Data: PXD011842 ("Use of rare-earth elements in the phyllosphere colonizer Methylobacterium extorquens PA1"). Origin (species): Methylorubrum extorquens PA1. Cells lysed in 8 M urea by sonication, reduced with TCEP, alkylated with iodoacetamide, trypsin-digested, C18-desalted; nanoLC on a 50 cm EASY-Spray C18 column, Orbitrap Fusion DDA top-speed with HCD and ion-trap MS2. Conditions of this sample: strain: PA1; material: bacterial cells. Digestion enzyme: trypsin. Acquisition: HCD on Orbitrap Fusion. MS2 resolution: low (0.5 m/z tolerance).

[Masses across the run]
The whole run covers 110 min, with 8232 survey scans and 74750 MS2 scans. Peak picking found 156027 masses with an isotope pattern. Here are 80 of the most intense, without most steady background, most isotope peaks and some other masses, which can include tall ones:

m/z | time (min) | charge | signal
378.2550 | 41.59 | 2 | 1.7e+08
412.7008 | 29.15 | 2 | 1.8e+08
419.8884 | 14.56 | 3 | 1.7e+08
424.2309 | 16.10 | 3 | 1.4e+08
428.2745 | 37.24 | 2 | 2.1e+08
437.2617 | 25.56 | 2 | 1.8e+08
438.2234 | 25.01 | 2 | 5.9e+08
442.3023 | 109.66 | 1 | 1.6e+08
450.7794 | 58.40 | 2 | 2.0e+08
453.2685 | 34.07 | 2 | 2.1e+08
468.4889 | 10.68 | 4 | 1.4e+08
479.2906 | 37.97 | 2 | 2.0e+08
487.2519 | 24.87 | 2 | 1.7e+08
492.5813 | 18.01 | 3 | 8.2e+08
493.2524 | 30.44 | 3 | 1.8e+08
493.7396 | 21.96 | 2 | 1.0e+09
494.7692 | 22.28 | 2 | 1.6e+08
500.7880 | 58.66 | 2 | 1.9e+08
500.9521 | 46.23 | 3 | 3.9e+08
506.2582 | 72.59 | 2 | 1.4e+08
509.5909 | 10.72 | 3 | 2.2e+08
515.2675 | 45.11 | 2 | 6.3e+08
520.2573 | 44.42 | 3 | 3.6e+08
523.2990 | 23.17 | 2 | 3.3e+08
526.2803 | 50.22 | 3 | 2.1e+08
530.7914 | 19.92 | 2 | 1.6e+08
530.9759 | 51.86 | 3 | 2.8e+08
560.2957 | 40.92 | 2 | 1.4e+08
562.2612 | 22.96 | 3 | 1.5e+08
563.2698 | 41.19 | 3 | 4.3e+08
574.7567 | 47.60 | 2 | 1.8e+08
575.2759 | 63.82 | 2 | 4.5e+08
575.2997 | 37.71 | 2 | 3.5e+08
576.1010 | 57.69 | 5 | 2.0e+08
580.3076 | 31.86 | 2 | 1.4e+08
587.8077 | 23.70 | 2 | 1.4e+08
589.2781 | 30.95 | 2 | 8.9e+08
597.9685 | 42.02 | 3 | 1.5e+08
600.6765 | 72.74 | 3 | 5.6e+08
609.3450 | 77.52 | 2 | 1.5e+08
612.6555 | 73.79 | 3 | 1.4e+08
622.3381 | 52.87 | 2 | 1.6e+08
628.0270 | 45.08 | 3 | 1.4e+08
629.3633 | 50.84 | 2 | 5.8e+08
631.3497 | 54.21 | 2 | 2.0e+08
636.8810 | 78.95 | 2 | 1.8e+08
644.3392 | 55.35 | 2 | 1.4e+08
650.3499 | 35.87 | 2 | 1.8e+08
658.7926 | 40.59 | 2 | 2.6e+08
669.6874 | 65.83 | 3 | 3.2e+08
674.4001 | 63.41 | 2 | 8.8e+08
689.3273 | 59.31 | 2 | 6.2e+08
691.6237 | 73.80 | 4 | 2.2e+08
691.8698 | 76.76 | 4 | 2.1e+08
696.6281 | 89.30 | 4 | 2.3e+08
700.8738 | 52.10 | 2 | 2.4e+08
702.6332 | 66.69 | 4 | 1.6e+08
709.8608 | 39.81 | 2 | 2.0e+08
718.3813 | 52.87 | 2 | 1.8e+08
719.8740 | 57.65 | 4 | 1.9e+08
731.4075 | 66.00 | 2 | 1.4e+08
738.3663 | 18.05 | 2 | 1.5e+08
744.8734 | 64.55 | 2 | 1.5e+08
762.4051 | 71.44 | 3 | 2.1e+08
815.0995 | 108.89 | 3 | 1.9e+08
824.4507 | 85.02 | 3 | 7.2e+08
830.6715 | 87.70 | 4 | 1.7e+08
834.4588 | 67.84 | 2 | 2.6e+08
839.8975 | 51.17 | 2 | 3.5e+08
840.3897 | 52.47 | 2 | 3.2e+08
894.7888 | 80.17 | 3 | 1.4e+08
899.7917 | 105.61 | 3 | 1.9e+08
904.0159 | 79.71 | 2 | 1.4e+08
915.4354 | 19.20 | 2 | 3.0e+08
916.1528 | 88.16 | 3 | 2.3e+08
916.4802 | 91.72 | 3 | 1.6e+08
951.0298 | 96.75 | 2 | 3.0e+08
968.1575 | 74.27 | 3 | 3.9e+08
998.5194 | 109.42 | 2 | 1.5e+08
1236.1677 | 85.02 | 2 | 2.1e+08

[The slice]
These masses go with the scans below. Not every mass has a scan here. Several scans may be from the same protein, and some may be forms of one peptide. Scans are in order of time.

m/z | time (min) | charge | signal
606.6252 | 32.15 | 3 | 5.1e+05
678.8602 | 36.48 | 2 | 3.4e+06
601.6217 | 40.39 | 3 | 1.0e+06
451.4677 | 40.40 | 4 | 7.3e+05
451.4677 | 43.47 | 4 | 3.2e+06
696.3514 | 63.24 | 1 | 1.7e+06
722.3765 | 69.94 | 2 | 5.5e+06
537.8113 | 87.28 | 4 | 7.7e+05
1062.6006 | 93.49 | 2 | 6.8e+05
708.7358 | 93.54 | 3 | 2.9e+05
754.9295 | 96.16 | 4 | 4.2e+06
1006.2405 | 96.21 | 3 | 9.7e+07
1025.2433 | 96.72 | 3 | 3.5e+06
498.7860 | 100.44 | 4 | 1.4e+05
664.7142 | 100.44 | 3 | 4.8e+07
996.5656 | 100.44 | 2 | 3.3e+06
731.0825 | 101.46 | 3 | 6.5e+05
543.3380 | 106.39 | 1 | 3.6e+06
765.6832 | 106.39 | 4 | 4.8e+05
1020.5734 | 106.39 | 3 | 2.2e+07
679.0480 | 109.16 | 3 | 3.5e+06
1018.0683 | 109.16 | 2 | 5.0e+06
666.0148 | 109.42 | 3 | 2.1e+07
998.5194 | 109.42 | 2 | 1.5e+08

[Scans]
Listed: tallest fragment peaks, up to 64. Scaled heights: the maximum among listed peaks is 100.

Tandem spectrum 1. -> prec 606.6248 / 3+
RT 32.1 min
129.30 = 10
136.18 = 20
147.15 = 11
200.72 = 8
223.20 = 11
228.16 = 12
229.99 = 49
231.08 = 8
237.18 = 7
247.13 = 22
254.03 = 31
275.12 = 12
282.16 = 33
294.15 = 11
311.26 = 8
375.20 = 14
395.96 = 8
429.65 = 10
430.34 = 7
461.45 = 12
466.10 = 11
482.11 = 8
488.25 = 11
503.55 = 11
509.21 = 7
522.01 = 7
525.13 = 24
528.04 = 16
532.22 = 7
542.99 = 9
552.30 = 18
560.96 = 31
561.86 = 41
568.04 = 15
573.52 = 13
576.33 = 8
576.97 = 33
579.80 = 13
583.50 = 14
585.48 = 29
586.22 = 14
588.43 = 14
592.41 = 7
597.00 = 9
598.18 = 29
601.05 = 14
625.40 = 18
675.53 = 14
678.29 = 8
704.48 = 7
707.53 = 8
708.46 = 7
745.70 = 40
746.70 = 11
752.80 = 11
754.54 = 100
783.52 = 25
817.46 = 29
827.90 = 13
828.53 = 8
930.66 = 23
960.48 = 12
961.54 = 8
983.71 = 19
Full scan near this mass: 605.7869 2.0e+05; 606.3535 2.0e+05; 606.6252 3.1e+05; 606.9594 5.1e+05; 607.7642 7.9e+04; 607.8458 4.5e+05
Sequence: YM(ox)GTNDHSIASHLVTR
Probability correct: 99%
Protein: Cyclic nucleotide-binding domain-containing protein (eshA, A0A1P8QJB3, Methylorubrum extorquens)
Fragment matches:
129.30 = 10 ?
136.18 = 20 Y immonium
147.15 = 11 ?
200.72 = 8 ?
223.20 = 11 ?
228.16 = 12 ?
229.99 = 49 ?
231.08 = 8 ?
237.18 = 7 ?
247.13 = 22 ?
254.03 = 31 ?
275.12 = 12 ?
282.16 = 33 ?
294.15 = 11 ?
311.26 = 8 b2
375.20 = 14 y3
395.96 = 8 ?
429.65 = 10 ?
430.34 = 7 ?
461.45 = 12 ?
466.10 = 11 ?
482.11 = 8 ?
488.25 = 11 y4
503.55 = 11 y14^3
509.21 = 7 ?
522.01 = 7 ?
525.13 = 24 ?
528.04 = 16 ?
532.22 = 7 ?
542.99 = 9 ?
552.30 = 18 ?
560.96 = 31 y10^2
561.86 = 41 ?
568.04 = 15 ?
573.52 = 13 ?
576.33 = 8 ?
576.97 = 33 ?
579.80 = 13 ?
583.50 = 14 b5
585.48 = 29 ?
586.22 = 14 ?
588.43 = 14 b11-H2O^2
592.41 = 7 ?
597.00 = 9 ?
598.18 = 29 ?
601.05 = 14 parent-H2O^3
625.40 = 18 y5
675.53 = 14 y12^2
678.29 = 8 ?
704.48 = 7 ?
707.53 = 8 ?
708.46 = 7 ?
745.70 = 40 y14-H2O^2
746.70 = 11 ?
752.80 = 11 ?
754.54 = 100 y14^2
783.52 = 25 y7
817.46 = 29 b7-H2O
827.90 = 13 y15^2
828.53 = 8 ?
930.66 = 23 ?
960.48 = 12 ?
961.54 = 8 ?
983.71 = 19 y9

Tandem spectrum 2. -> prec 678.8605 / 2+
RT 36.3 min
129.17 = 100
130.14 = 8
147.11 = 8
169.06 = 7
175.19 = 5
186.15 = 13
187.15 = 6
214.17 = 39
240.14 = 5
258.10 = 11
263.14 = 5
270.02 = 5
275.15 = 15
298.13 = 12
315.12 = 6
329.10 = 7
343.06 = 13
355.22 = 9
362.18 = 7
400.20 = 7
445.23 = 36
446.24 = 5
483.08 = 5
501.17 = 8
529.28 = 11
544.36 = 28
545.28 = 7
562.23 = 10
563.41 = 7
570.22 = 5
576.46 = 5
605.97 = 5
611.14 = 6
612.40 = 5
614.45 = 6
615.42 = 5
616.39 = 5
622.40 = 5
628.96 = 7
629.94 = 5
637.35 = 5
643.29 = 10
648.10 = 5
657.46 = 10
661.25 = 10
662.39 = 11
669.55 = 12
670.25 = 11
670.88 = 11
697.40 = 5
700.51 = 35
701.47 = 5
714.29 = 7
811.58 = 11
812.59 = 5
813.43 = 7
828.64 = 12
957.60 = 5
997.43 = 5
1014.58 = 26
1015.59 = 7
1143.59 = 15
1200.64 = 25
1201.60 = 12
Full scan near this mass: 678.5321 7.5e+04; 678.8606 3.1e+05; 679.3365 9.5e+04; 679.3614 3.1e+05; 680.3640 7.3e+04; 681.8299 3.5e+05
Sequence: (cam)-VGEGEQGVVGLQK
Probability correct: 70%
Protein: Cyclic nucleotide-binding domain-containing protein (eshA, A0A1P8QJB3, Methylorubrum extorquens), if the peptide is right
Fragment matches:
129.17 = 100 a1
130.14 = 8 ?
147.11 = 8 y1
169.06 = 7 ?
175.19 = 5 ?
186.15 = 13 a2
187.15 = 6 ?
214.17 = 39 b2
240.14 = 5 ?
258.10 = 11 y2-NH3
263.14 = 5 ?
270.02 = 5 ?
275.15 = 15 y2
298.13 = 12 ?
315.12 = 6 a3
329.10 = 7 ?
343.06 = 13 b3
355.22 = 9 ?
362.18 = 7 ?
400.20 = 7 b4
445.23 = 36 y4
446.24 = 5 y4 13C
483.08 = 5 ?
501.17 = 8 a5
529.28 = 11 b5
544.36 = 28 y5
545.28 = 7 y5 13C
562.23 = 10 ?
563.41 = 7 ?
570.22 = 5 ?
576.46 = 5 ?
605.97 = 5 ?
611.14 = 6 ?
612.40 = 5 ?
614.45 = 6 ?
615.42 = 5 ?
616.39 = 5 ?
622.40 = 5 ?
628.96 = 7 ?
629.94 = 5 ?
637.35 = 5 ?
643.29 = 10 y6
648.10 = 5 ?
657.46 = 10 ?
661.25 = 10 ?
662.39 = 11 ?
669.55 = 12 ?
670.25 = 11 ?
670.88 = 11 ?
697.40 = 5 b7-NH3
700.51 = 35 y7
701.47 = 5 y7 13C
714.29 = 7 b7
811.58 = 11 y8-NH3
812.59 = 5 y8-NH3 13C
813.43 = 7 b8
828.64 = 12 y8
957.60 = 5 y9
997.43 = 5 ?
1014.58 = 26 y10
1015.59 = 7 y10 13C
1143.59 = 15 y11
1200.64 = 25 y12
1201.60 = 12 y12 13C

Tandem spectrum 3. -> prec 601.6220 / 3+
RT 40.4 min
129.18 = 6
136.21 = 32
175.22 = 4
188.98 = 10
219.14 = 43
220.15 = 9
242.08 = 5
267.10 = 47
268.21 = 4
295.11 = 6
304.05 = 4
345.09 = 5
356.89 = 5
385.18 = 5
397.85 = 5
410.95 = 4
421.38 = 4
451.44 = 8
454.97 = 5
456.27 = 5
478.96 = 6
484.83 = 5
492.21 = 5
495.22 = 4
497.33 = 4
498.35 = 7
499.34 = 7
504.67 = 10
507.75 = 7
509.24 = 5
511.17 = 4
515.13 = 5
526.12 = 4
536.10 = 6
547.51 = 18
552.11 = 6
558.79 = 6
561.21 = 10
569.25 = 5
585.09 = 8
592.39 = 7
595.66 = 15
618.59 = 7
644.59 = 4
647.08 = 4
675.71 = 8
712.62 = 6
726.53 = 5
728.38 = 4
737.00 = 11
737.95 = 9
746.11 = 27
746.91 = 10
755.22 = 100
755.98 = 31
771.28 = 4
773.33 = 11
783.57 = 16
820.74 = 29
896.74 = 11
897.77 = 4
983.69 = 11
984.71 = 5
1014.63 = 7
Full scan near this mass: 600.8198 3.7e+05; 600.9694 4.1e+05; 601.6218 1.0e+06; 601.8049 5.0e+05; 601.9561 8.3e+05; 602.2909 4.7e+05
Against scan 1, this peptide measures about 15.01 Da lighter. Recurring here: that scan's y7, y9 and y10^2. Shifted by that mass, divided by the ion's charge: scan 1's y15^2 to 820.74.
Sequence: YMGTN(deam)DHSIASHLVTR
Probability correct: 90%
Protein: Cyclic nucleotide-binding domain-containing protein (eshA, A0A1P8QJB3, Methylorubrum extorquens)
Fragment matches:
129.18 = 6 ?
136.21 = 32 Y immonium
175.22 = 4 y1
188.98 = 10 ?
219.14 = 43 ?
220.15 = 9 ?
242.08 = 5 ?
267.10 = 47 a2
268.21 = 4 ?
295.11 = 6 b2
304.05 = 4 ?
345.09 = 5 ?
356.89 = 5 ?
385.18 = 5 ?
397.85 = 5 ?
410.95 = 4 ?
421.38 = 4 ?
451.44 = 8 ?
454.97 = 5 ?
456.27 = 5 ?
478.96 = 6 ?
484.83 = 5 ?
492.21 = 5 ?
495.22 = 4 ?
497.33 = 4 ?
498.35 = 7 ?
499.34 = 7 ?
504.67 = 10 ?
507.75 = 7 ?
509.24 = 5 ?
511.17 = 4 ?
515.13 = 5 ?
526.12 = 4 ?
536.10 = 6 ?
547.51 = 18 y15^3
552.11 = 6 ?
558.79 = 6 ?
561.21 = 10 y10^2
569.25 = 5 ?
585.09 = 8 ?
592.39 = 7 ?
595.66 = 15 parent-H2O^3
618.59 = 7 y11^2
644.59 = 4 ?
647.08 = 4 ?
675.71 = 8 ?
712.62 = 6 y6
726.53 = 5 y13^2
728.38 = 4 ?
737.00 = 11 ?
737.95 = 9 ?
746.11 = 27 y14-H2O^2
746.91 = 10 ?
755.22 = 100 y14^2
755.98 = 31 ?
771.28 = 4 ?
773.33 = 11 ?
783.57 = 16 y7
820.74 = 29 y15^2
896.74 = 11 y8
897.77 = 4 y8 13C
983.69 = 11 y9
984.71 = 5 y9 13C
1014.63 = 7 ?

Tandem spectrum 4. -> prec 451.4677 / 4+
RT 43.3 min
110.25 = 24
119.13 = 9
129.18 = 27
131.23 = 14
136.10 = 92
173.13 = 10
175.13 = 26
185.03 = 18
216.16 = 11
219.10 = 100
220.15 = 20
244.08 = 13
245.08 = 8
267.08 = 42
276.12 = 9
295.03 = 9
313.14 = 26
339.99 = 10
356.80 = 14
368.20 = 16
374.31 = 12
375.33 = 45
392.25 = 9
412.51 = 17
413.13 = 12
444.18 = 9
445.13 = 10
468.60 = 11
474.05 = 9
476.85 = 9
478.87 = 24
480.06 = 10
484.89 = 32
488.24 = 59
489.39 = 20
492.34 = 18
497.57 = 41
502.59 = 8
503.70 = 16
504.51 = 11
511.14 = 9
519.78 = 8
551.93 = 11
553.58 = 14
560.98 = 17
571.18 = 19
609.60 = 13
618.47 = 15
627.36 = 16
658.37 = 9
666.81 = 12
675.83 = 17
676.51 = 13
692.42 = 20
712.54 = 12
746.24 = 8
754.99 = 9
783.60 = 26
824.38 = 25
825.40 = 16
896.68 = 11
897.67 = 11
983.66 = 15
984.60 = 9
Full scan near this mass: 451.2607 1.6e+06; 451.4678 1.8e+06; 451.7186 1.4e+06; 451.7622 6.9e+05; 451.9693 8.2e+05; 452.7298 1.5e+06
Same neutral mass as scan 3, in a different charge state, but 3 min later. Recurring here: that scan's y1, y6, y7, y8, y9, y10^2, y11^2 and y14^2.
Sequence: YMGTN(deam)DHSIASHLVTR
Probability correct: 95%
Protein: Cyclic nucleotide-binding domain-containing protein (eshA, A0A1P8QJB3, Methylorubrum extorquens)
Fragment matches:
110.25 = 24 H immonium
119.13 = 9 ?
129.18 = 27 ?
131.23 = 14 ?
136.10 = 92 Y immonium
173.13 = 10 ?
175.13 = 26 y1
185.03 = 18 ?
216.16 = 11 ?
219.10 = 100 ?
220.15 = 20 ?
244.08 = 13 ?
245.08 = 8 ?
267.08 = 42 a2
276.12 = 9 y2
295.03 = 9 b2
313.14 = 26 ?
339.99 = 10 ?
356.80 = 14 ?
368.20 = 16 ?
374.31 = 12 ?
375.33 = 45 y3
392.25 = 9 ?
412.51 = 17 ?
413.13 = 12 ?
444.18 = 9 ?
445.13 = 10 ?
468.60 = 11 ?
474.05 = 9 ?
476.85 = 9 ?
478.87 = 24 ?
480.06 = 10 ?
484.89 = 32 y13^3
488.24 = 59 y4
489.39 = 20 y4 13C
492.34 = 18 y9^2
497.57 = 41 ?
502.59 = 8 ?
503.70 = 16 ?
504.51 = 11 ?
511.14 = 9 b9^2
519.78 = 8 ?
551.93 = 11 ?
553.58 = 14 ?
560.98 = 17 y10^2
571.18 = 19 ?
609.60 = 13 ?
618.47 = 15 y11^2
627.36 = 16 ?
658.37 = 9 b12^2
666.81 = 12 ?
675.83 = 17 y12^2
676.51 = 13 ?
692.42 = 20 ?
712.54 = 12 y6
746.24 = 8 ?
754.99 = 9 y14^2
783.60 = 26 y7
824.38 = 25 ?
825.40 = 16 ?
896.68 = 11 y8
897.67 = 11 ?
983.66 = 15 y9
984.60 = 9 y9 13C

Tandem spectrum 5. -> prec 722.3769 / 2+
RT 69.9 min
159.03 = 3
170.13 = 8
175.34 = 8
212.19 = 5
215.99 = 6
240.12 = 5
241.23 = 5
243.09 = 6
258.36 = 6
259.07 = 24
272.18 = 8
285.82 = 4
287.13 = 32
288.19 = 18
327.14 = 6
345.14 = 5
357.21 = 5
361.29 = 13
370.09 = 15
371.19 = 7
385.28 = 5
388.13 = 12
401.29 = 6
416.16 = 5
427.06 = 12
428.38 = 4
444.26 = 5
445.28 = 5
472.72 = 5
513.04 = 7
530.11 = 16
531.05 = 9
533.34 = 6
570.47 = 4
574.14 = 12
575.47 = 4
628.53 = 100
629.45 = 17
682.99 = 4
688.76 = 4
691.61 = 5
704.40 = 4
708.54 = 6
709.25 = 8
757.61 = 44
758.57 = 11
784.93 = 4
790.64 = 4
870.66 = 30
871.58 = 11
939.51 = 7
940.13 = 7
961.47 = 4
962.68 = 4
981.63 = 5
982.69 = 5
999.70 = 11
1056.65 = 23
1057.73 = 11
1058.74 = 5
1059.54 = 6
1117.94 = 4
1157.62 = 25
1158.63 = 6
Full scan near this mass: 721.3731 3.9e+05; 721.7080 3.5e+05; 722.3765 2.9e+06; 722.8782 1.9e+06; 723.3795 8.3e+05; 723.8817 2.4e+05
Sequence: (carb)-SGVTGEIEPGLSVR
Probability correct: 90%
Protein: Cyclic nucleotide-binding domain-containing protein (eshA, A0A1P8QJB3, Methylorubrum extorquens)
Fragment matches:
159.03 = 3 ?
170.13 = 8 b2-H2O
175.34 = 8 y1
212.19 = 5 ?
215.99 = 6 ?
240.12 = 5 ?
241.23 = 5 ?
243.09 = 6 ?
258.36 = 6 ?
259.07 = 24 a3
272.18 = 8 ?
285.82 = 4 ?
287.13 = 32 b3
288.19 = 18 ?
327.14 = 6 ?
345.14 = 5 ?
357.21 = 5 ?
361.29 = 13 y3
370.09 = 15 b4-H2O
371.19 = 7 ?
385.28 = 5 ?
388.13 = 12 b4
401.29 = 6 ?
416.16 = 5 ?
427.06 = 12 y8-H2O^2 or b5-H2O
428.38 = 4 ?
444.26 = 5 ?
445.28 = 5 ?
472.72 = 5 ?
513.04 = 7 ?
530.11 = 16 ?
531.05 = 9 ?
533.34 = 6 ?
570.47 = 4 ?
574.14 = 12 b6
575.47 = 4 ?
628.53 = 100 y6
629.45 = 17 y6 13C
682.99 = 4 ?
688.76 = 4 ?
691.61 = 5 ?
704.40 = 4 ?
708.54 = 6 ?
709.25 = 8 ?
757.61 = 44 y7
758.57 = 11 y7 13C
784.93 = 4 ?
790.64 = 4 ?
870.66 = 30 y8
871.58 = 11 y8 13C
939.51 = 7 ?
940.13 = 7 ?
961.47 = 4 ?
962.68 = 4 ?
981.63 = 5 y9-H2O
982.69 = 5 y9-NH3
999.70 = 11 y9
1056.65 = 23 y10
1057.73 = 11 y10 13C
1058.74 = 5 ?
1059.54 = 6 ?
1117.94 = 4 ?
1157.62 = 25 y11
1158.63 = 6 y11 13C

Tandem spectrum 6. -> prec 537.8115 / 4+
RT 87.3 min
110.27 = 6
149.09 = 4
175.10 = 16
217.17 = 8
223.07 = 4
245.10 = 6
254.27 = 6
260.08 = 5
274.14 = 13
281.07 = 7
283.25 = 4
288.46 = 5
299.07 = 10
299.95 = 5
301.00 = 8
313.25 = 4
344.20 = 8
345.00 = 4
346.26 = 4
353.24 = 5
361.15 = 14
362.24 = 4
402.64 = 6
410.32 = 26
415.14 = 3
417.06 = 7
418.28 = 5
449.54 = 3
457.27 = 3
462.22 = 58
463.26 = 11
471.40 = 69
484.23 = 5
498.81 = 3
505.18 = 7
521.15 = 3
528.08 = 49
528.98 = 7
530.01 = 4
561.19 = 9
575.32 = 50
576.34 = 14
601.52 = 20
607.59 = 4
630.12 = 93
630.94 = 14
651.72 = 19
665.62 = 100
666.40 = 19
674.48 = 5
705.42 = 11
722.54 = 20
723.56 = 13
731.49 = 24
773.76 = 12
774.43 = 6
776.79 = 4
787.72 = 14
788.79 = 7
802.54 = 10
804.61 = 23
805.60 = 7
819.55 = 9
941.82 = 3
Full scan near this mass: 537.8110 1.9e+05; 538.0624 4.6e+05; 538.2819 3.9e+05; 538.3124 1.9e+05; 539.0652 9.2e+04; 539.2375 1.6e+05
Sequence: RGVPPVVVHLFGAPFITWR
Probability correct: 99%
Protein: Cyclic nucleotide-binding domain-containing protein (eshA, A0A1P8QJB3, Methylorubrum extorquens)
Fragment matches:
110.27 = 6 ?
149.09 = 4 ?
175.10 = 16 y1
217.17 = 8 ?
223.07 = 4 ?
245.10 = 6 ?
254.27 = 6 b5^2
260.08 = 5 ?
274.14 = 13 ?
281.07 = 7 ?
283.25 = 4 ?
288.46 = 5 ?
299.07 = 10 ?
299.95 = 5 ?
301.00 = 8 ?
313.25 = 4 b3
344.20 = 8 ?
345.00 = 4 ?
346.26 = 4 ?
353.24 = 5 b7^2
361.15 = 14 y2
362.24 = 4 y2 13C
402.64 = 6 ?
410.32 = 26 b4 or y6^2
415.14 = 3 ?
417.06 = 7 ?
418.28 = 5 ?
449.54 = 3 ?
457.27 = 3 ?
462.22 = 58 y3
463.26 = 11 y3 13C
471.40 = 69 b9^2
484.23 = 5 ?
498.81 = 3 ?
505.18 = 7 ?
521.15 = 3 ?
528.08 = 49 b10^2
528.98 = 7 ?
530.01 = 4 ?
561.19 = 9 ?
575.32 = 50 y4
576.34 = 14 y4 13C
601.52 = 20 b11^2
607.59 = 4 ?
630.12 = 93 b12^2
630.94 = 14 ?
651.72 = 19 ?
665.62 = 100 b13^2
666.40 = 19 ?
674.48 = 5 ?
705.42 = 11 b7
722.54 = 20 y12^2
723.56 = 13 ?
731.49 = 24 ?
773.76 = 12 ?
774.43 = 6 ?
776.79 = 4 ?
787.72 = 14 b15^2
788.79 = 7 ?
802.54 = 10 ?
804.61 = 23 b8
805.60 = 7 b8 13C
819.55 = 9 y6
941.82 = 3 ?

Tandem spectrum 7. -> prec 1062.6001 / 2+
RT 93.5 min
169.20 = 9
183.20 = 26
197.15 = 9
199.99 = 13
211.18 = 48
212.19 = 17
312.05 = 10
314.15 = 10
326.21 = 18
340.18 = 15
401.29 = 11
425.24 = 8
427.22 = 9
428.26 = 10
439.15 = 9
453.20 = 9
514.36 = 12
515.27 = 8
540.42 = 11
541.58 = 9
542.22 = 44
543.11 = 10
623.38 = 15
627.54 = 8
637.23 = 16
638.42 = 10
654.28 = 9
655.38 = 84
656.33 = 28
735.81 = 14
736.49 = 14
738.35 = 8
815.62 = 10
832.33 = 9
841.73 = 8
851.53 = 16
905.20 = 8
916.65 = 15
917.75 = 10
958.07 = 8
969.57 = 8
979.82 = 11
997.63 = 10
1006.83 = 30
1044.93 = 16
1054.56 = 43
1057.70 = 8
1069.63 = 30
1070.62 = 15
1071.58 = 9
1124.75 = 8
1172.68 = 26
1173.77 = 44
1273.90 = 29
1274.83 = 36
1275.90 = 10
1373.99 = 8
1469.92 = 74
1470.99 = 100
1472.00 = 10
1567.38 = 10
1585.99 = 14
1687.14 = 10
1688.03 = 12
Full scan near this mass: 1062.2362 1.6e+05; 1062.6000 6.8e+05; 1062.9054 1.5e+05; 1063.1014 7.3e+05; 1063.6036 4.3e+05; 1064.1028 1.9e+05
Sequence: LPIDTDPVTGAQTTSILLLR
Probability correct: 99%
Protein: Cyclic nucleotide-binding domain-containing protein (eshA, A0A1P8QJB3, Methylorubrum extorquens)
Fragment matches:
169.20 = 9 ?
183.20 = 26 a2
197.15 = 9 ?
199.99 = 13 ?
211.18 = 48 b2
212.19 = 17 ?
312.05 = 10 ?
314.15 = 10 ?
326.21 = 18 ?
340.18 = 15 ?
401.29 = 11 y3
425.24 = 8 ?
427.22 = 9 ?
428.26 = 10 ?
439.15 = 9 ?
453.20 = 9 ?
514.36 = 12 y4
515.27 = 8 ?
540.42 = 11 b5
541.58 = 9 ?
542.22 = 44 ?
543.11 = 10 ?
623.38 = 15 ?
627.54 = 8 y5
637.23 = 16 ?
638.42 = 10 ?
654.28 = 9 ?
655.38 = 84 b6
656.33 = 28 b6 13C
735.81 = 14 ?
736.49 = 14 ?
738.35 = 8 ?
815.62 = 10 y7
832.33 = 9 ?
841.73 = 8 ?
851.53 = 16 b8
905.20 = 8 ?
916.65 = 15 y8
917.75 = 10 y8 13C
958.07 = 8 ?
969.57 = 8 ?
979.82 = 11 ?
997.63 = 10 ?
1006.83 = 30 ?
1044.93 = 16 ?
1054.56 = 43 parent-NH3^2
1057.70 = 8 ?
1069.63 = 30 ?
1070.62 = 15 ?
1071.58 = 9 ?
1124.75 = 8 ?
1172.68 = 26 y11
1173.77 = 44 ?
1273.90 = 29 y12
1274.83 = 36 ?
1275.90 = 10 ?
1373.99 = 8 ?
1469.92 = 74 y14
1470.99 = 100 ?
1472.00 = 10 ?
1567.38 = 10 ?
1585.99 = 14 ?
1687.14 = 10 ?
1688.03 = 12 ?

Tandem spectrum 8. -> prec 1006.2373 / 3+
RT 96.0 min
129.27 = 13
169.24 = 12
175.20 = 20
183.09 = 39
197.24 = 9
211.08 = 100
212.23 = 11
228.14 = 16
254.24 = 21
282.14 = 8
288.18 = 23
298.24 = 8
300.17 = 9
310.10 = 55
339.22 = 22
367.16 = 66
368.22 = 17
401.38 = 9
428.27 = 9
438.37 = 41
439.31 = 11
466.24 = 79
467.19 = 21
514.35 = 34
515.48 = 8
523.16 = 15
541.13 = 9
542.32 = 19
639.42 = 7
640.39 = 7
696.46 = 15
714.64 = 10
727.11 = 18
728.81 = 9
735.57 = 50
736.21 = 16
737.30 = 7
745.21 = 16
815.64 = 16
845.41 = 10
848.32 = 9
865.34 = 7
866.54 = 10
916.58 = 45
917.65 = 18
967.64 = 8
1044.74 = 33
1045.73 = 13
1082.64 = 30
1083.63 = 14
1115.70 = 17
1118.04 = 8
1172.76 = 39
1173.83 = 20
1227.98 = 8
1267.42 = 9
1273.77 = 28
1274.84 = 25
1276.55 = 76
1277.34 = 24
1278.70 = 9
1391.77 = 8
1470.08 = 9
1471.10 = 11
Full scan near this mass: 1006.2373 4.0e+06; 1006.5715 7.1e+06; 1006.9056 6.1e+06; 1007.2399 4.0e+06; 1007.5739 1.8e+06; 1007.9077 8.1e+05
Relative to scan 7, this peptide measures about 892.50 Da heavier. The peaks in common include scan 7's y3, y4, y7, y8, y11, y12 and y14.
Sequence: GVPLVPSDKLPIDTDPVTGAQTTSILLLR
Probability correct: 99%
Protein: Cyclic nucleotide-binding domain-containing protein (eshA, A0A1P8QJB3, Methylorubrum extorquens)
Fragment matches:
129.27 = 13 ?
169.24 = 12 ?
175.20 = 20 y1
183.09 = 39 ?
197.24 = 9 ?
211.08 = 100 ?
212.23 = 11 ?
228.14 = 16 ?
254.24 = 21 b3
282.14 = 8 b6^2
288.18 = 23 y2
298.24 = 8 ?
300.17 = 9 ?
310.10 = 55 ?
339.22 = 22 a4
367.16 = 66 b4
368.22 = 17 b4 13C
401.38 = 9 y3
428.27 = 9 ?
438.37 = 41 a5 or b9-H2O^2
439.31 = 11 ?
466.24 = 79 b5
467.19 = 21 b5 13C
514.35 = 34 y4
515.48 = 8 y4 13C
523.16 = 15 y9^2
541.13 = 9 ?
542.32 = 19 ?
639.42 = 7 ?
640.39 = 7 ?
696.46 = 15 y6-H2O
714.64 = 10 y6
727.11 = 18 ?
728.81 = 9 ?
735.57 = 50 y14^2
736.21 = 16 ?
737.30 = 7 ?
745.21 = 16 ?
815.64 = 16 y7
845.41 = 10 ?
848.32 = 9 ?
865.34 = 7 a9
866.54 = 10 ?
916.58 = 45 y8
917.65 = 18 y8 13C
967.64 = 8 ?
1044.74 = 33 y9
1045.73 = 13 y9 13C
1082.64 = 30 ?
1083.63 = 14 ?
1115.70 = 17 y10
1118.04 = 8 ?
1172.76 = 39 y11
1173.83 = 20 y11 13C
1227.98 = 8 y23^2
1267.42 = 9 y24-H2O^2
1273.77 = 28 y12
1274.84 = 25 y12 13C
1276.55 = 76 y24^2
1277.34 = 24 ?
1278.70 = 9 ?
1391.77 = 8 ?
1470.08 = 9 y14
1471.10 = 11 ?

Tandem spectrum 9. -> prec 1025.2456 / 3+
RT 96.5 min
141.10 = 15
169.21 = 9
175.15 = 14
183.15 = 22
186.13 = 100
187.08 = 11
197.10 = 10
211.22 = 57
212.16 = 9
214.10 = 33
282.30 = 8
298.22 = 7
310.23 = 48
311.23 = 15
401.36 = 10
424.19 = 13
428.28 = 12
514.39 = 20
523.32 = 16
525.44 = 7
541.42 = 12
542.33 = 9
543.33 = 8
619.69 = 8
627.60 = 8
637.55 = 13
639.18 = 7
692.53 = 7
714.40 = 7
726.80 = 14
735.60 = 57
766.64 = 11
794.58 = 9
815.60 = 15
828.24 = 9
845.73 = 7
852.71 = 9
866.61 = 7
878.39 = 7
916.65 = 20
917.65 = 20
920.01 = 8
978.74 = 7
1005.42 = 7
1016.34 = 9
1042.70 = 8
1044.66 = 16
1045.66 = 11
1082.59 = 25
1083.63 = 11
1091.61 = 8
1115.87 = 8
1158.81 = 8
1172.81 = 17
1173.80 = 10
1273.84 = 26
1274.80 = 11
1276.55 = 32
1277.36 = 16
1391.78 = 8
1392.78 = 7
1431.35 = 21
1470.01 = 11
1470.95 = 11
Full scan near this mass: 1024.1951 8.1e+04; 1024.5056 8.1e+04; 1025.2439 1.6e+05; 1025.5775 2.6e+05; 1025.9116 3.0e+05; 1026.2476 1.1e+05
Against scan 8, the neutral mass is about 57.02 Da heavier. Recurring here: that scan's y6, y7, y8, y9, y11, y14, y14^2 and y24^2. Moved by the same mass: scan 8's b4 to 424.19, b5 to 523.32.
Sequence: (cam)-GVPLVPSDKLPIDTDPVTGAQTTSILLLR
Probability correct: 75%
Protein: Cyclic nucleotide-binding domain-containing protein (eshA, A0A1P8QJB3, Methylorubrum extorquens), if the peptide is right
Fragment matches:
141.10 = 15 ?
169.21 = 9 ?
175.15 = 14 y1
183.15 = 22 ?
186.13 = 100 a2
187.08 = 11 ?
197.10 = 10 ?
211.22 = 57 ?
212.16 = 9 ?
214.10 = 33 b2
282.30 = 8 ?
298.22 = 7 ?
310.23 = 48 ?
311.23 = 15 ?
401.36 = 10 y3
424.19 = 13 b4
428.28 = 12 ?
514.39 = 20 y4
523.32 = 16 b5
525.44 = 7 ?
541.42 = 12 ?
542.33 = 9 ?
543.33 = 8 ?
619.69 = 8 ?
627.60 = 8 y5
637.55 = 13 b12^2 or y12^2
639.18 = 7 ?
692.53 = 7 ?
714.40 = 7 y6
726.80 = 14 ?
735.60 = 57 y14^2
766.64 = 11 ?
794.58 = 9 ?
815.60 = 15 y7
828.24 = 9 ?
845.73 = 7 ?
852.71 = 9 ?
866.61 = 7 ?
878.39 = 7 ?
916.65 = 20 y8
917.65 = 20 ?
920.01 = 8 ?
978.74 = 7 ?
1005.42 = 7 ?
1016.34 = 9 ?
1042.70 = 8 ?
1044.66 = 16 y9
1045.66 = 11 ?
1082.59 = 25 ?
1083.63 = 11 ?
1091.61 = 8 ?
1115.87 = 8 ?
1158.81 = 8 ?
1172.81 = 17 y11
1173.80 = 10 y11 13C
1273.84 = 26 b12 or y12
1274.80 = 11 ?
1276.55 = 32 y24^2
1277.36 = 16 ?
1391.78 = 8 ?
1392.78 = 7 ?
1431.35 = 21 ?
1470.01 = 11 y14
1470.95 = 11 y14 13C

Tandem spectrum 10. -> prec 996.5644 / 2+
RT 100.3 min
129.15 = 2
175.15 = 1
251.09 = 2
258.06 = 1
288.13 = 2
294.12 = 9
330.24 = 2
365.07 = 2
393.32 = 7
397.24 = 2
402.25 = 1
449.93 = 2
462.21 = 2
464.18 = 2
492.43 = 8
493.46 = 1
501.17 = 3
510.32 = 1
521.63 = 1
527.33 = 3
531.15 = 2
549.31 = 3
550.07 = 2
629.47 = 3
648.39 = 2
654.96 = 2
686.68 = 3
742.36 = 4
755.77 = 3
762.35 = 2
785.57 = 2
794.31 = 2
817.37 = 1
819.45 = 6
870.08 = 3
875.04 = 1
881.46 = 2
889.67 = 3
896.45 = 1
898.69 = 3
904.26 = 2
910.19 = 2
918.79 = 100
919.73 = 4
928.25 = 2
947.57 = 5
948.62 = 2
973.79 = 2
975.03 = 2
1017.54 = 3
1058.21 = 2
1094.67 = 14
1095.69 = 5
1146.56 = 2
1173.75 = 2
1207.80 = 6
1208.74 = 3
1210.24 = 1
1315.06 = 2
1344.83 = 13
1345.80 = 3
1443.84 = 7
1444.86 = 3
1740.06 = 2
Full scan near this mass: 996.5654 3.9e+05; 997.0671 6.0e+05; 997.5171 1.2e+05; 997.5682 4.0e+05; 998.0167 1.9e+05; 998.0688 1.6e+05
Relative to scan 6, this peptide measures about 156.10 Da lighter. The peaks in common include that scan's y3 and y6. Shifted by that mass: that scan's b7 to 549.31 (b6 here).
Sequence: GVPPVVVHLFGAPFITWR
Probability correct: 99%
Protein: Cyclic nucleotide-binding domain-containing protein (eshA, A0A1P8QJB3, Methylorubrum extorquens)
Fragment matches:
129.15 = 2 a2
175.15 = 1 ?
251.09 = 2 ?
258.06 = 1 ?
288.13 = 2 ?
294.12 = 9 ?
330.24 = 2 ?
365.07 = 2 ?
393.32 = 7 ?
397.24 = 2 ?
402.25 = 1 ?
449.93 = 2 ?
462.21 = 2 y3
464.18 = 2 ?
492.43 = 8 ?
493.46 = 1 ?
501.17 = 3 ?
510.32 = 1 ?
521.63 = 1 ?
527.33 = 3 ?
531.15 = 2 ?
549.31 = 3 b6
550.07 = 2 ?
629.47 = 3 ?
648.39 = 2 ?
654.96 = 2 ?
686.68 = 3 ?
742.36 = 4 ?
755.77 = 3 ?
762.35 = 2 ?
785.57 = 2 ?
794.31 = 2 ?
817.37 = 1 ?
819.45 = 6 y6
870.08 = 3 y15^2
875.04 = 1 ?
881.46 = 2 ?
889.67 = 3 ?
896.45 = 1 ?
898.69 = 3 b9
904.26 = 2 ?
910.19 = 2 ?
918.79 = 100 y16^2
919.73 = 4 ?
928.25 = 2 ?
947.57 = 5 y8
948.62 = 2 y8 13C
973.79 = 2 ?
975.03 = 2 ?
1017.54 = 3 a10
1058.21 = 2 ?
1094.67 = 14 y9
1095.69 = 5 y9 13C
1146.56 = 2 ?
1173.75 = 2 b12
1207.80 = 6 y10
1208.74 = 3 y10 13C
1210.24 = 1 ?
1315.06 = 2 ?
1344.83 = 13 y11
1345.80 = 3 y11 13C
1443.84 = 7 y12
1444.86 = 3 y12 13C
1740.06 = 2 ?

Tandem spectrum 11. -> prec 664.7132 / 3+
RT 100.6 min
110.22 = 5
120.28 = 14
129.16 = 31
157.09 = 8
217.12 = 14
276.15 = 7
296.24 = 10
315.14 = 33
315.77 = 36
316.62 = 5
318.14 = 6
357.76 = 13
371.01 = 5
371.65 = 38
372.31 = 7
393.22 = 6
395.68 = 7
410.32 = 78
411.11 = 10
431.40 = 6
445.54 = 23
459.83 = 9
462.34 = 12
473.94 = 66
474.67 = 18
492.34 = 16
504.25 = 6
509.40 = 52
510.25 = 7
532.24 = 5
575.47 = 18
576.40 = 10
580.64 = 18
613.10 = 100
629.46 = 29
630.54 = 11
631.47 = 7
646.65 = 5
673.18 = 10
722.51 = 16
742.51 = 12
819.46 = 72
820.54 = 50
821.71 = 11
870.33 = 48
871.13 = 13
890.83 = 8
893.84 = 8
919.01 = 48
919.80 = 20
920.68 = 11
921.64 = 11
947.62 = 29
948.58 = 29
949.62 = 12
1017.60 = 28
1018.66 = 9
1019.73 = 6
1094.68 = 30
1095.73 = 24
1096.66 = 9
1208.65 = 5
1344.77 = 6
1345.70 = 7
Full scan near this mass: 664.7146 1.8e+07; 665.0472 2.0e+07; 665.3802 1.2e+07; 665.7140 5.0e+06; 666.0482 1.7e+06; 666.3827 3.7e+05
Same neutral mass as scan 10, at another charge and at about the same time. Shared peaks include that scan's y3, y6, y8, y9, y11, y15^2 and y16^2.
Sequence: GVPPVVVHLFGAPFITWR
Probability correct: 99%
Protein: Cyclic nucleotide-binding domain-containing protein (eshA, A0A1P8QJB3, Methylorubrum extorquens)
Fragment matches:
110.22 = 5 H immonium
120.28 = 14 F immonium
129.16 = 31 a2
157.09 = 8 b2
217.12 = 14 ?
276.15 = 7 ?
296.24 = 10 ?
315.14 = 33 ?
315.77 = 36 ?
316.62 = 5 ?
318.14 = 6 ?
357.76 = 13 ?
371.01 = 5 ?
371.65 = 38 ?
372.31 = 7 ?
393.22 = 6 b8^2
395.68 = 7 ?
410.32 = 78 y6^2
411.11 = 10 ?
431.40 = 6 ?
445.54 = 23 ?
459.83 = 9 ?
462.34 = 12 y3
473.94 = 66 ?
474.67 = 18 ?
492.34 = 16 ?
504.25 = 6 ?
509.40 = 52 ?
510.25 = 7 ?
532.24 = 5 ?
575.47 = 18 y4
576.40 = 10 ?
580.64 = 18 y15^3
613.10 = 100 y16^3
629.46 = 29 ?
630.54 = 11 ?
631.47 = 7 ?
646.65 = 5 ?
673.18 = 10 y11^2
722.51 = 16 y5
742.51 = 12 ?
819.46 = 72 y6
820.54 = 50 ?
821.71 = 11 ?
870.33 = 48 y15^2
871.13 = 13 ?
890.83 = 8 ?
893.84 = 8 ?
919.01 = 48 y16^2
919.80 = 20 ?
920.68 = 11 ?
921.64 = 11 ?
947.62 = 29 y8
948.58 = 29 ?
949.62 = 12 ?
1017.60 = 28 ?
1018.66 = 9 ?
1019.73 = 6 ?
1094.68 = 30 y9
1095.73 = 24 y9 13C
1096.66 = 9 ?
1208.65 = 5 ?
1344.77 = 6 y11
1345.70 = 7 ?

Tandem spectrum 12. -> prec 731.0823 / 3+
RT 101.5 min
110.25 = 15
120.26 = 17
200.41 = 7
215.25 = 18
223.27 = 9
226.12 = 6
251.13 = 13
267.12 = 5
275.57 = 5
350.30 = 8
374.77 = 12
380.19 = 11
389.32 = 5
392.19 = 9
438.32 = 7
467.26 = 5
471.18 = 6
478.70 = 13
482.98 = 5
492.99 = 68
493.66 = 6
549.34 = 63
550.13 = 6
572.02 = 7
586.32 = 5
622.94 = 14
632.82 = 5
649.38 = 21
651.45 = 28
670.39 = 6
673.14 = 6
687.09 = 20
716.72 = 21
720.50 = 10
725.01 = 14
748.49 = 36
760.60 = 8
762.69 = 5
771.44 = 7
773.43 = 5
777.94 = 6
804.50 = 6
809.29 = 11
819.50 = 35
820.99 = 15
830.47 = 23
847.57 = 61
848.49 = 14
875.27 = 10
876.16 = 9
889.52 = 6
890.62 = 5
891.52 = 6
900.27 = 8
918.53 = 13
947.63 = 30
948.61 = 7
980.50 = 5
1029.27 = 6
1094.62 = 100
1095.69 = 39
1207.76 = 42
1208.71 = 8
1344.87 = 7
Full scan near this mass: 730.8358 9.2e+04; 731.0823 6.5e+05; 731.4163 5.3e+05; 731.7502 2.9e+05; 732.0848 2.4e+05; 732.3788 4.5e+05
Against scan 6, the neutral mass is about 43.01 Da heavier. Recurring here: scan 6's y6. Moved by the same mass, divided by the ion's charge: scan 6's b7 to 748.49, b7^2 to 374.77, b8 to 847.57, b9^2 to 492.99, b10^2 to 549.34.
Sequence: (carb)-RGVPPVVVHLFGAPFITWR
Probability correct: 75%
Protein: Cyclic nucleotide-binding domain-containing protein (eshA, A0A1P8QJB3, Methylorubrum extorquens), if the peptide is right
Fragment matches:
110.25 = 15 H immonium
120.26 = 17 ?
200.41 = 7 ?
215.25 = 18 ?
223.27 = 9 ?
226.12 = 6 ?
251.13 = 13 ?
267.12 = 5 ?
275.57 = 5 ?
350.30 = 8 ?
374.77 = 12 b7^2
380.19 = 11 ?
389.32 = 5 ?
392.19 = 9 ?
438.32 = 7 ?
467.26 = 5 ?
471.18 = 6 ?
478.70 = 13 ?
482.98 = 5 ?
492.99 = 68 b9^2
493.66 = 6 ?
549.34 = 63 b10^2
550.13 = 6 ?
572.02 = 7 ?
586.32 = 5 ?
622.94 = 14 b11^2
632.82 = 5 ?
649.38 = 21 b6
651.45 = 28 b12^2
670.39 = 6 ?
673.14 = 6 ?
687.09 = 20 b13^2
716.72 = 21 ?
720.50 = 10 a7
725.01 = 14 ?
748.49 = 36 b7
760.60 = 8 ?
762.69 = 5 ?
771.44 = 7 ?
773.43 = 5 ?
777.94 = 6 ?
804.50 = 6 ?
809.29 = 11 b15^2
819.50 = 35 y6
820.99 = 15 ?
830.47 = 23 b8-NH3
847.57 = 61 b8
848.49 = 14 b8 13C
875.27 = 10 ?
876.16 = 9 ?
889.52 = 6 ?
890.62 = 5 ?
891.52 = 6 ?
900.27 = 8 ?
918.53 = 13 y16^2
947.63 = 30 y8
948.61 = 7 y8 13C
980.50 = 5 ?
1029.27 = 6 ?
1094.62 = 100 y9
1095.69 = 39 y9 13C
1207.76 = 42 y10
1208.71 = 8 y10 13C
1344.87 = 7 ?

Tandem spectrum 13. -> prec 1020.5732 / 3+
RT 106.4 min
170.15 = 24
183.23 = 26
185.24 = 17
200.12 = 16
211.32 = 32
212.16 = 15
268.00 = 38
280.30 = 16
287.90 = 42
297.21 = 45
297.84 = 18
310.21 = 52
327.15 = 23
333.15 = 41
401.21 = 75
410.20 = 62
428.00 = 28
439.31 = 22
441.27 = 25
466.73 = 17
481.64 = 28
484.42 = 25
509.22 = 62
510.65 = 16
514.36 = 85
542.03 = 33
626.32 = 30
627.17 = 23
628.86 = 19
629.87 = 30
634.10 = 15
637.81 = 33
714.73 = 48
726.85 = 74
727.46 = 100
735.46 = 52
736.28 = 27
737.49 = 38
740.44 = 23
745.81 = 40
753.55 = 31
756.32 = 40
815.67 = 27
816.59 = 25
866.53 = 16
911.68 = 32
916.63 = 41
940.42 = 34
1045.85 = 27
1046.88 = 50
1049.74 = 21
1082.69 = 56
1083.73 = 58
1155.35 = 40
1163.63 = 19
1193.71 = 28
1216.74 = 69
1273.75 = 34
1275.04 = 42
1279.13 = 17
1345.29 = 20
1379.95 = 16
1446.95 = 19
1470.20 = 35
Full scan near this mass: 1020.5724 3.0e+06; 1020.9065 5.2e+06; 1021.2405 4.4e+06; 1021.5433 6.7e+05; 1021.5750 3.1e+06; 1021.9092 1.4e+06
Compared with scan 8, the neutral mass is about 43.01 Da heavier. Recurring here: scan 8's y3, y4, y6, y7, y8, y12 and y14^2. Moved by the same mass: scan 8's b3 to 297.21, b4 to 410.20, b5 to 509.22.
Sequence: (carb)-GVPLVPSDKLPIDTDPVTGAQTTSILLLR
Probability correct: 90%
Protein: Cyclic nucleotide-binding domain-containing protein (eshA, A0A1P8QJB3, Methylorubrum extorquens)
Fragment matches:
170.15 = 24 ?
183.23 = 26 ?
185.24 = 17 ?
200.12 = 16 b2
211.32 = 32 ?
212.16 = 15 ?
268.00 = 38 ?
280.30 = 16 ?
287.90 = 42 ?
297.21 = 45 b3
297.84 = 18 ?
310.21 = 52 ?
327.15 = 23 ?
333.15 = 41 ?
401.21 = 75 y3
410.20 = 62 b4
428.00 = 28 ?
439.31 = 22 ?
441.27 = 25 ?
466.73 = 17 ?
481.64 = 28 ?
484.42 = 25 ?
509.22 = 62 b5
510.65 = 16 ?
514.36 = 85 y4
542.03 = 33 ?
626.32 = 30 ?
627.17 = 23 ?
628.86 = 19 ?
629.87 = 30 ?
634.10 = 15 ?
637.81 = 33 ?
714.73 = 48 y6
726.85 = 74 ?
727.46 = 100 ?
735.46 = 52 y14^2
736.28 = 27 ?
737.49 = 38 ?
740.44 = 23 ?
745.81 = 40 ?
753.55 = 31 ?
756.32 = 40 ?
815.67 = 27 y7
816.59 = 25 ?
866.53 = 16 ?
911.68 = 32 ?
916.63 = 41 y8
940.42 = 34 ?
1045.85 = 27 ?
1046.88 = 50 ?
1049.74 = 21 b10
1082.69 = 56 ?
1083.73 = 58 ?
1155.35 = 40 ?
1163.63 = 19 ?
1193.71 = 28 ?
1216.74 = 69 ?
1273.75 = 34 y12
1275.04 = 42 ?
1279.13 = 17 ?
1345.29 = 20 ?
1379.95 = 16 ?
1446.95 = 19 ?
1470.20 = 35 ?

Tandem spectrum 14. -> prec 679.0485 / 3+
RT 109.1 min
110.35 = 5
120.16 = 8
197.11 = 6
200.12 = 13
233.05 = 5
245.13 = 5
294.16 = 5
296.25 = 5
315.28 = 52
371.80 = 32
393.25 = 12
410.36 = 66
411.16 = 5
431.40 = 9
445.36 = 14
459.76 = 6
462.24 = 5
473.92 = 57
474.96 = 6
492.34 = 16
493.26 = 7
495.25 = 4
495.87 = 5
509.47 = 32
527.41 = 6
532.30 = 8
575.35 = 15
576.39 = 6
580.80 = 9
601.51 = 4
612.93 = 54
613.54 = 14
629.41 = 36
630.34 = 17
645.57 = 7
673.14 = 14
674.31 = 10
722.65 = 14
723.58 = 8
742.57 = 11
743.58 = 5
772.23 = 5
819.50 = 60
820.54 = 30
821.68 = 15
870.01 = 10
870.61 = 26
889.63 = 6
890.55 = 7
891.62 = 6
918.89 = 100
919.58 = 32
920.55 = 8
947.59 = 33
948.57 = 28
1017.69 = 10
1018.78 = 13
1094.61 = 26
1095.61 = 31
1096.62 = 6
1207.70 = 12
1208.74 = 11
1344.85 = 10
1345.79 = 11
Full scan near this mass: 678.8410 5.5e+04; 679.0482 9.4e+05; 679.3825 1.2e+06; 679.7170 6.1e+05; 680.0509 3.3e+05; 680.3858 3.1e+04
Relative to scan 11, the neutral mass is about 43.01 Da heavier. Shared peaks include that scan's y6^2, y8, y9, y11, y15^2, y15^3, y16^2 and y16^3. Moved by the same mass: scan 11's b2 to 200.12.
Sequence: (carb)-GVPPVVVHLFGAPFITWR
Probability correct: 85%
Protein: Cyclic nucleotide-binding domain-containing protein (eshA, A0A1P8QJB3, Methylorubrum extorquens)
Fragment matches:
110.35 = 5 ?
120.16 = 8 F immonium
197.11 = 6 ?
200.12 = 13 b2
233.05 = 5 ?
245.13 = 5 ?
294.16 = 5 ?
296.25 = 5 ?
315.28 = 52 ?
371.80 = 32 ?
393.25 = 12 ?
410.36 = 66 y6^2
411.16 = 5 ?
431.40 = 9 ?
445.36 = 14 ?
459.76 = 6 ?
462.24 = 5 y3
473.92 = 57 ?
474.96 = 6 ?
492.34 = 16 ?
493.26 = 7 ?
495.25 = 4 ?
495.87 = 5 ?
509.47 = 32 ?
527.41 = 6 ?
532.30 = 8 ?
575.35 = 15 y4
576.39 = 6 y4 13C
580.80 = 9 y15^3
601.51 = 4 ?
612.93 = 54 y16^3
613.54 = 14 ?
629.41 = 36 ?
630.34 = 17 ?
645.57 = 7 ?
673.14 = 14 ?
674.31 = 10 ?
722.65 = 14 y12^2
723.58 = 8 ?
742.57 = 11 ?
743.58 = 5 ?
772.23 = 5 y13^2
819.50 = 60 y6
820.54 = 30 y6 13C
821.68 = 15 ?
870.01 = 10 y15^2
870.61 = 26 ?
889.63 = 6 ?
890.55 = 7 y7
891.62 = 6 ?
918.89 = 100 y16^2
919.58 = 32 ?
920.55 = 8 ?
947.59 = 33 y8
948.57 = 28 ?
1017.69 = 10 ?
1018.78 = 13 ?
1094.61 = 26 y9
1095.61 = 31 ?
1096.62 = 6 ?
1207.70 = 12 y10
1208.74 = 11 y10 13C
1344.85 = 10 y11
1345.79 = 11 y11 13C

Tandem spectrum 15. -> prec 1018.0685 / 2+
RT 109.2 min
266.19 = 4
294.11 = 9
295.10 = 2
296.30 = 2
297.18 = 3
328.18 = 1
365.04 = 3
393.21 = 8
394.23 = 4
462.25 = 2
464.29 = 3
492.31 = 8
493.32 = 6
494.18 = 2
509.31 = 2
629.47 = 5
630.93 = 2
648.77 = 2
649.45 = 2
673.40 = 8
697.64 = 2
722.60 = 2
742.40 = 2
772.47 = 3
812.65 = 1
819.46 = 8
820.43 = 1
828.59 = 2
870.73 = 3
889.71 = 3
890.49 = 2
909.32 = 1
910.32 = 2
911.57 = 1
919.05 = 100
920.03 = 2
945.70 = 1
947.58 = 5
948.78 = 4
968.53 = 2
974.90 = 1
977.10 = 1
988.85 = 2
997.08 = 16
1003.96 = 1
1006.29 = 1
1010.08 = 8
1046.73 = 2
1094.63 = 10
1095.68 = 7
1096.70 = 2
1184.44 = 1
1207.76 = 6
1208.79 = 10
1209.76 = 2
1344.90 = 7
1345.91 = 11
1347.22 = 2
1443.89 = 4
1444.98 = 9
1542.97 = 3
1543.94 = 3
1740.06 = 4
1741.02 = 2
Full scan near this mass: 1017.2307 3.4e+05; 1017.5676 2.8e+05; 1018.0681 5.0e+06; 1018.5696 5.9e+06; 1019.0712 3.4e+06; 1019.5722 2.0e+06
Same neutral mass as scan 14, at another charge and at about the same time. Recurring here: scan 14's y3, y6, y8, y9, y10 and y11.
Sequence: (carb)-GVPPVVVHLFGAPFITWR
Probability correct: 85%
Protein: Cyclic nucleotide-binding domain-containing protein (eshA, A0A1P8QJB3, Methylorubrum extorquens)
Fragment matches:
266.19 = 4 ?
294.11 = 9 ?
295.10 = 2 ?
296.30 = 2 ?
297.18 = 3 b3
328.18 = 1 ?
365.04 = 3 ?
393.21 = 8 ?
394.23 = 4 b4
462.25 = 2 y3
464.29 = 3 ?
492.31 = 8 ?
493.32 = 6 b5
494.18 = 2 b5 13C
509.31 = 2 ?
629.47 = 5 ?
630.93 = 2 ?
648.77 = 2 ?
649.45 = 2 ?
673.40 = 8 ?
697.64 = 2 ?
722.60 = 2 ?
742.40 = 2 ?
772.47 = 3 ?
812.65 = 1 ?
819.46 = 8 y6
820.43 = 1 y6 13C
828.59 = 2 b8
870.73 = 3 ?
889.71 = 3 ?
890.49 = 2 ?
909.32 = 1 ?
910.32 = 2 ?
911.57 = 1 ?
919.05 = 100 ?
920.03 = 2 ?
945.70 = 1 ?
947.58 = 5 y8
948.78 = 4 ?
968.53 = 2 ?
974.90 = 1 ?
977.10 = 1 ?
988.85 = 2 ?
997.08 = 16 ?
1003.96 = 1 ?
1006.29 = 1 ?
1010.08 = 8 ?
1046.73 = 2 ?
1094.63 = 10 y9
1095.68 = 7 y9 13C
1096.70 = 2 ?
1184.44 = 1 ?
1207.76 = 6 y10
1208.79 = 10 ?
1209.76 = 2 ?
1344.90 = 7 y11
1345.91 = 11 ?
1347.22 = 2 ?
1443.89 = 4 y12
1444.98 = 9 ?
1542.97 = 3 y13
1543.94 = 3 y13 13C
1740.06 = 4 ?
1741.02 = 2 ?

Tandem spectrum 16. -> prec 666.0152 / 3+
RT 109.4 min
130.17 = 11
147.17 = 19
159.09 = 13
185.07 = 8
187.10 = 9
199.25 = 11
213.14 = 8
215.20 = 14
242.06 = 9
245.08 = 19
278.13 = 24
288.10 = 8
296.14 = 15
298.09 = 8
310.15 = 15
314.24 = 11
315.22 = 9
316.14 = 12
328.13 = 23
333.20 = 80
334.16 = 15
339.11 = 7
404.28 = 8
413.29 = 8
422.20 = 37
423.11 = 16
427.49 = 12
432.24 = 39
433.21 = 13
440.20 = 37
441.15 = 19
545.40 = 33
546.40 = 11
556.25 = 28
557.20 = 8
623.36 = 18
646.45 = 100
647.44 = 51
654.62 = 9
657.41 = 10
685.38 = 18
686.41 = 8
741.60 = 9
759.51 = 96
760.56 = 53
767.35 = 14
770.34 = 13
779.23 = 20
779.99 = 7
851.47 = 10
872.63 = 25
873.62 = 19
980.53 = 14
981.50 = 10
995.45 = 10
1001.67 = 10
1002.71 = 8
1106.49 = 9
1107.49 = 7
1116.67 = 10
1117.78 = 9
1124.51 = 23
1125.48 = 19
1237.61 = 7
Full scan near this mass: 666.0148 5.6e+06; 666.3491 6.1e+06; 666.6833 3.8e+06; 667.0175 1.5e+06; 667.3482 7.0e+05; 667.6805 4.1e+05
Sequence: SGPPTPDDLDELLTLVWK
Probability correct: 99%
Protein: Cyclic nucleotide-binding domain-containing protein (eshA, A0A1P8QJB3, Methylorubrum extorquens)
Fragment matches:
130.17 = 11 ?
147.17 = 19 y1
159.09 = 13 W immonium
185.07 = 8 ?
187.10 = 9 ?
199.25 = 11 ?
213.14 = 8 ?
215.20 = 14 ?
242.06 = 9 b3
245.08 = 19 ?
278.13 = 24 ?
288.10 = 8 ?
296.14 = 15 ?
298.09 = 8 ?
310.15 = 15 ?
314.24 = 11 ?
315.22 = 9 ?
316.14 = 12 ?
328.13 = 23 ?
333.20 = 80 y2
334.16 = 15 ?
339.11 = 7 b4
404.28 = 8 ?
413.29 = 8 ?
422.20 = 37 b5-H2O
423.11 = 16 ?
427.49 = 12 ?
432.24 = 39 y3
433.21 = 13 y3 13C
440.20 = 37 b5
441.15 = 19 ?
545.40 = 33 y4
546.40 = 11 y4 13C
556.25 = 28 ?
557.20 = 8 ?
623.36 = 18 ?
646.45 = 100 y5
647.44 = 51 y5 13C
654.62 = 9 ?
657.41 = 10 ?
685.38 = 18 ?
686.41 = 8 ?
741.60 = 9 ?
759.51 = 96 y6
760.56 = 53 y6 13C
767.35 = 14 b8
770.34 = 13 ?
779.23 = 20 y13^2
779.99 = 7 ?
851.47 = 10 ?
872.63 = 25 y7
873.62 = 19 ?
980.53 = 14 ?
981.50 = 10 ?
995.45 = 10 b10
1001.67 = 10 y8
1002.71 = 8 y8 13C
1106.49 = 9 b11-H2O
1107.49 = 7 b11-H2O 13C
1116.67 = 10 y9
1117.78 = 9 y9 13C
1124.51 = 23 b11
1125.48 = 19 b11 13C
1237.61 = 7 b12

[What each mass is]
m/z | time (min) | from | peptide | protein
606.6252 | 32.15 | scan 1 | YM(ox)GTNDHSIASHLVTR | eshA
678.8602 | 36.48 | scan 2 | (cam)-VGEGEQGVVGLQK (uncertain) | eshA, if the peptide is right
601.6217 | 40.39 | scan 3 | YMGTN(deam)DHSIASHLVTR | eshA
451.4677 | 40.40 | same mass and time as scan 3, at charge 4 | YMGTN(deam)DHSIASHLVTR | eshA
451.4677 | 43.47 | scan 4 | YMGTN(deam)DHSIASHLVTR | eshA
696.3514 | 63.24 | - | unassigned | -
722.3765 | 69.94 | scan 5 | (carb)-SGVTGEIEPGLSVR | eshA
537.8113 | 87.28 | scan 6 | RGVPPVVVHLFGAPFITWR | eshA
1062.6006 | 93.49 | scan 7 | LPIDTDPVTGAQTTSILLLR | eshA
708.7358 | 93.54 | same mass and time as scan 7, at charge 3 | LPIDTDPVTGAQTTSILLLR | eshA
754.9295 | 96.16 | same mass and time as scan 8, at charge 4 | GVPLVPSDKLPIDTDPVTGAQTTSILLLR | eshA
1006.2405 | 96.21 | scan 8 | GVPLVPSDKLPIDTDPVTGAQTTSILLLR | eshA
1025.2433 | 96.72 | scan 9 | (cam)-GVPLVPSDKLPIDTDPVTGAQTTSILLLR (uncertain) | eshA, if the peptide is right
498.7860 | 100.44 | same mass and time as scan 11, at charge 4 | GVPPVVVHLFGAPFITWR | eshA
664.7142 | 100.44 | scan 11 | GVPPVVVHLFGAPFITWR | eshA
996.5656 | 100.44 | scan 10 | GVPPVVVHLFGAPFITWR | eshA
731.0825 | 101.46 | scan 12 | (carb)-RGVPPVVVHLFGAPFITWR (uncertain) | eshA, if the peptide is right
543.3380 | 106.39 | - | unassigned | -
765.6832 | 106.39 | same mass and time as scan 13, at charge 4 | (carb)-GVPLVPSDKLPIDTDPVTGAQTTSILLLR | eshA
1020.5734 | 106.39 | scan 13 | (carb)-GVPLVPSDKLPIDTDPVTGAQTTSILLLR | eshA
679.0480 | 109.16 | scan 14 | (carb)-GVPPVVVHLFGAPFITWR | eshA
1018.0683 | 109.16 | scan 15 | (carb)-GVPPVVVHLFGAPFITWR | eshA
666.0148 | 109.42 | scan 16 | SGPPTPDDLDELLTLVWK | eshA
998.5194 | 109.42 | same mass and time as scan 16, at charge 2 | SGPPTPDDLDELLTLVWK | eshA

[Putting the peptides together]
- Scans 1, 3, 4, 5, 6, 7, 8, 10, 11, 13, 14, 15 and 16: 7 peptides of Cyclic nucleotide-binding domain-containing protein (eshA, A0A1P8QJB3, Methylorubrum extorquens). These scans cover residues 307-324, 346-393 and 407-436 of its 463 residues. Scans 2, 9 and 12 may belong here too.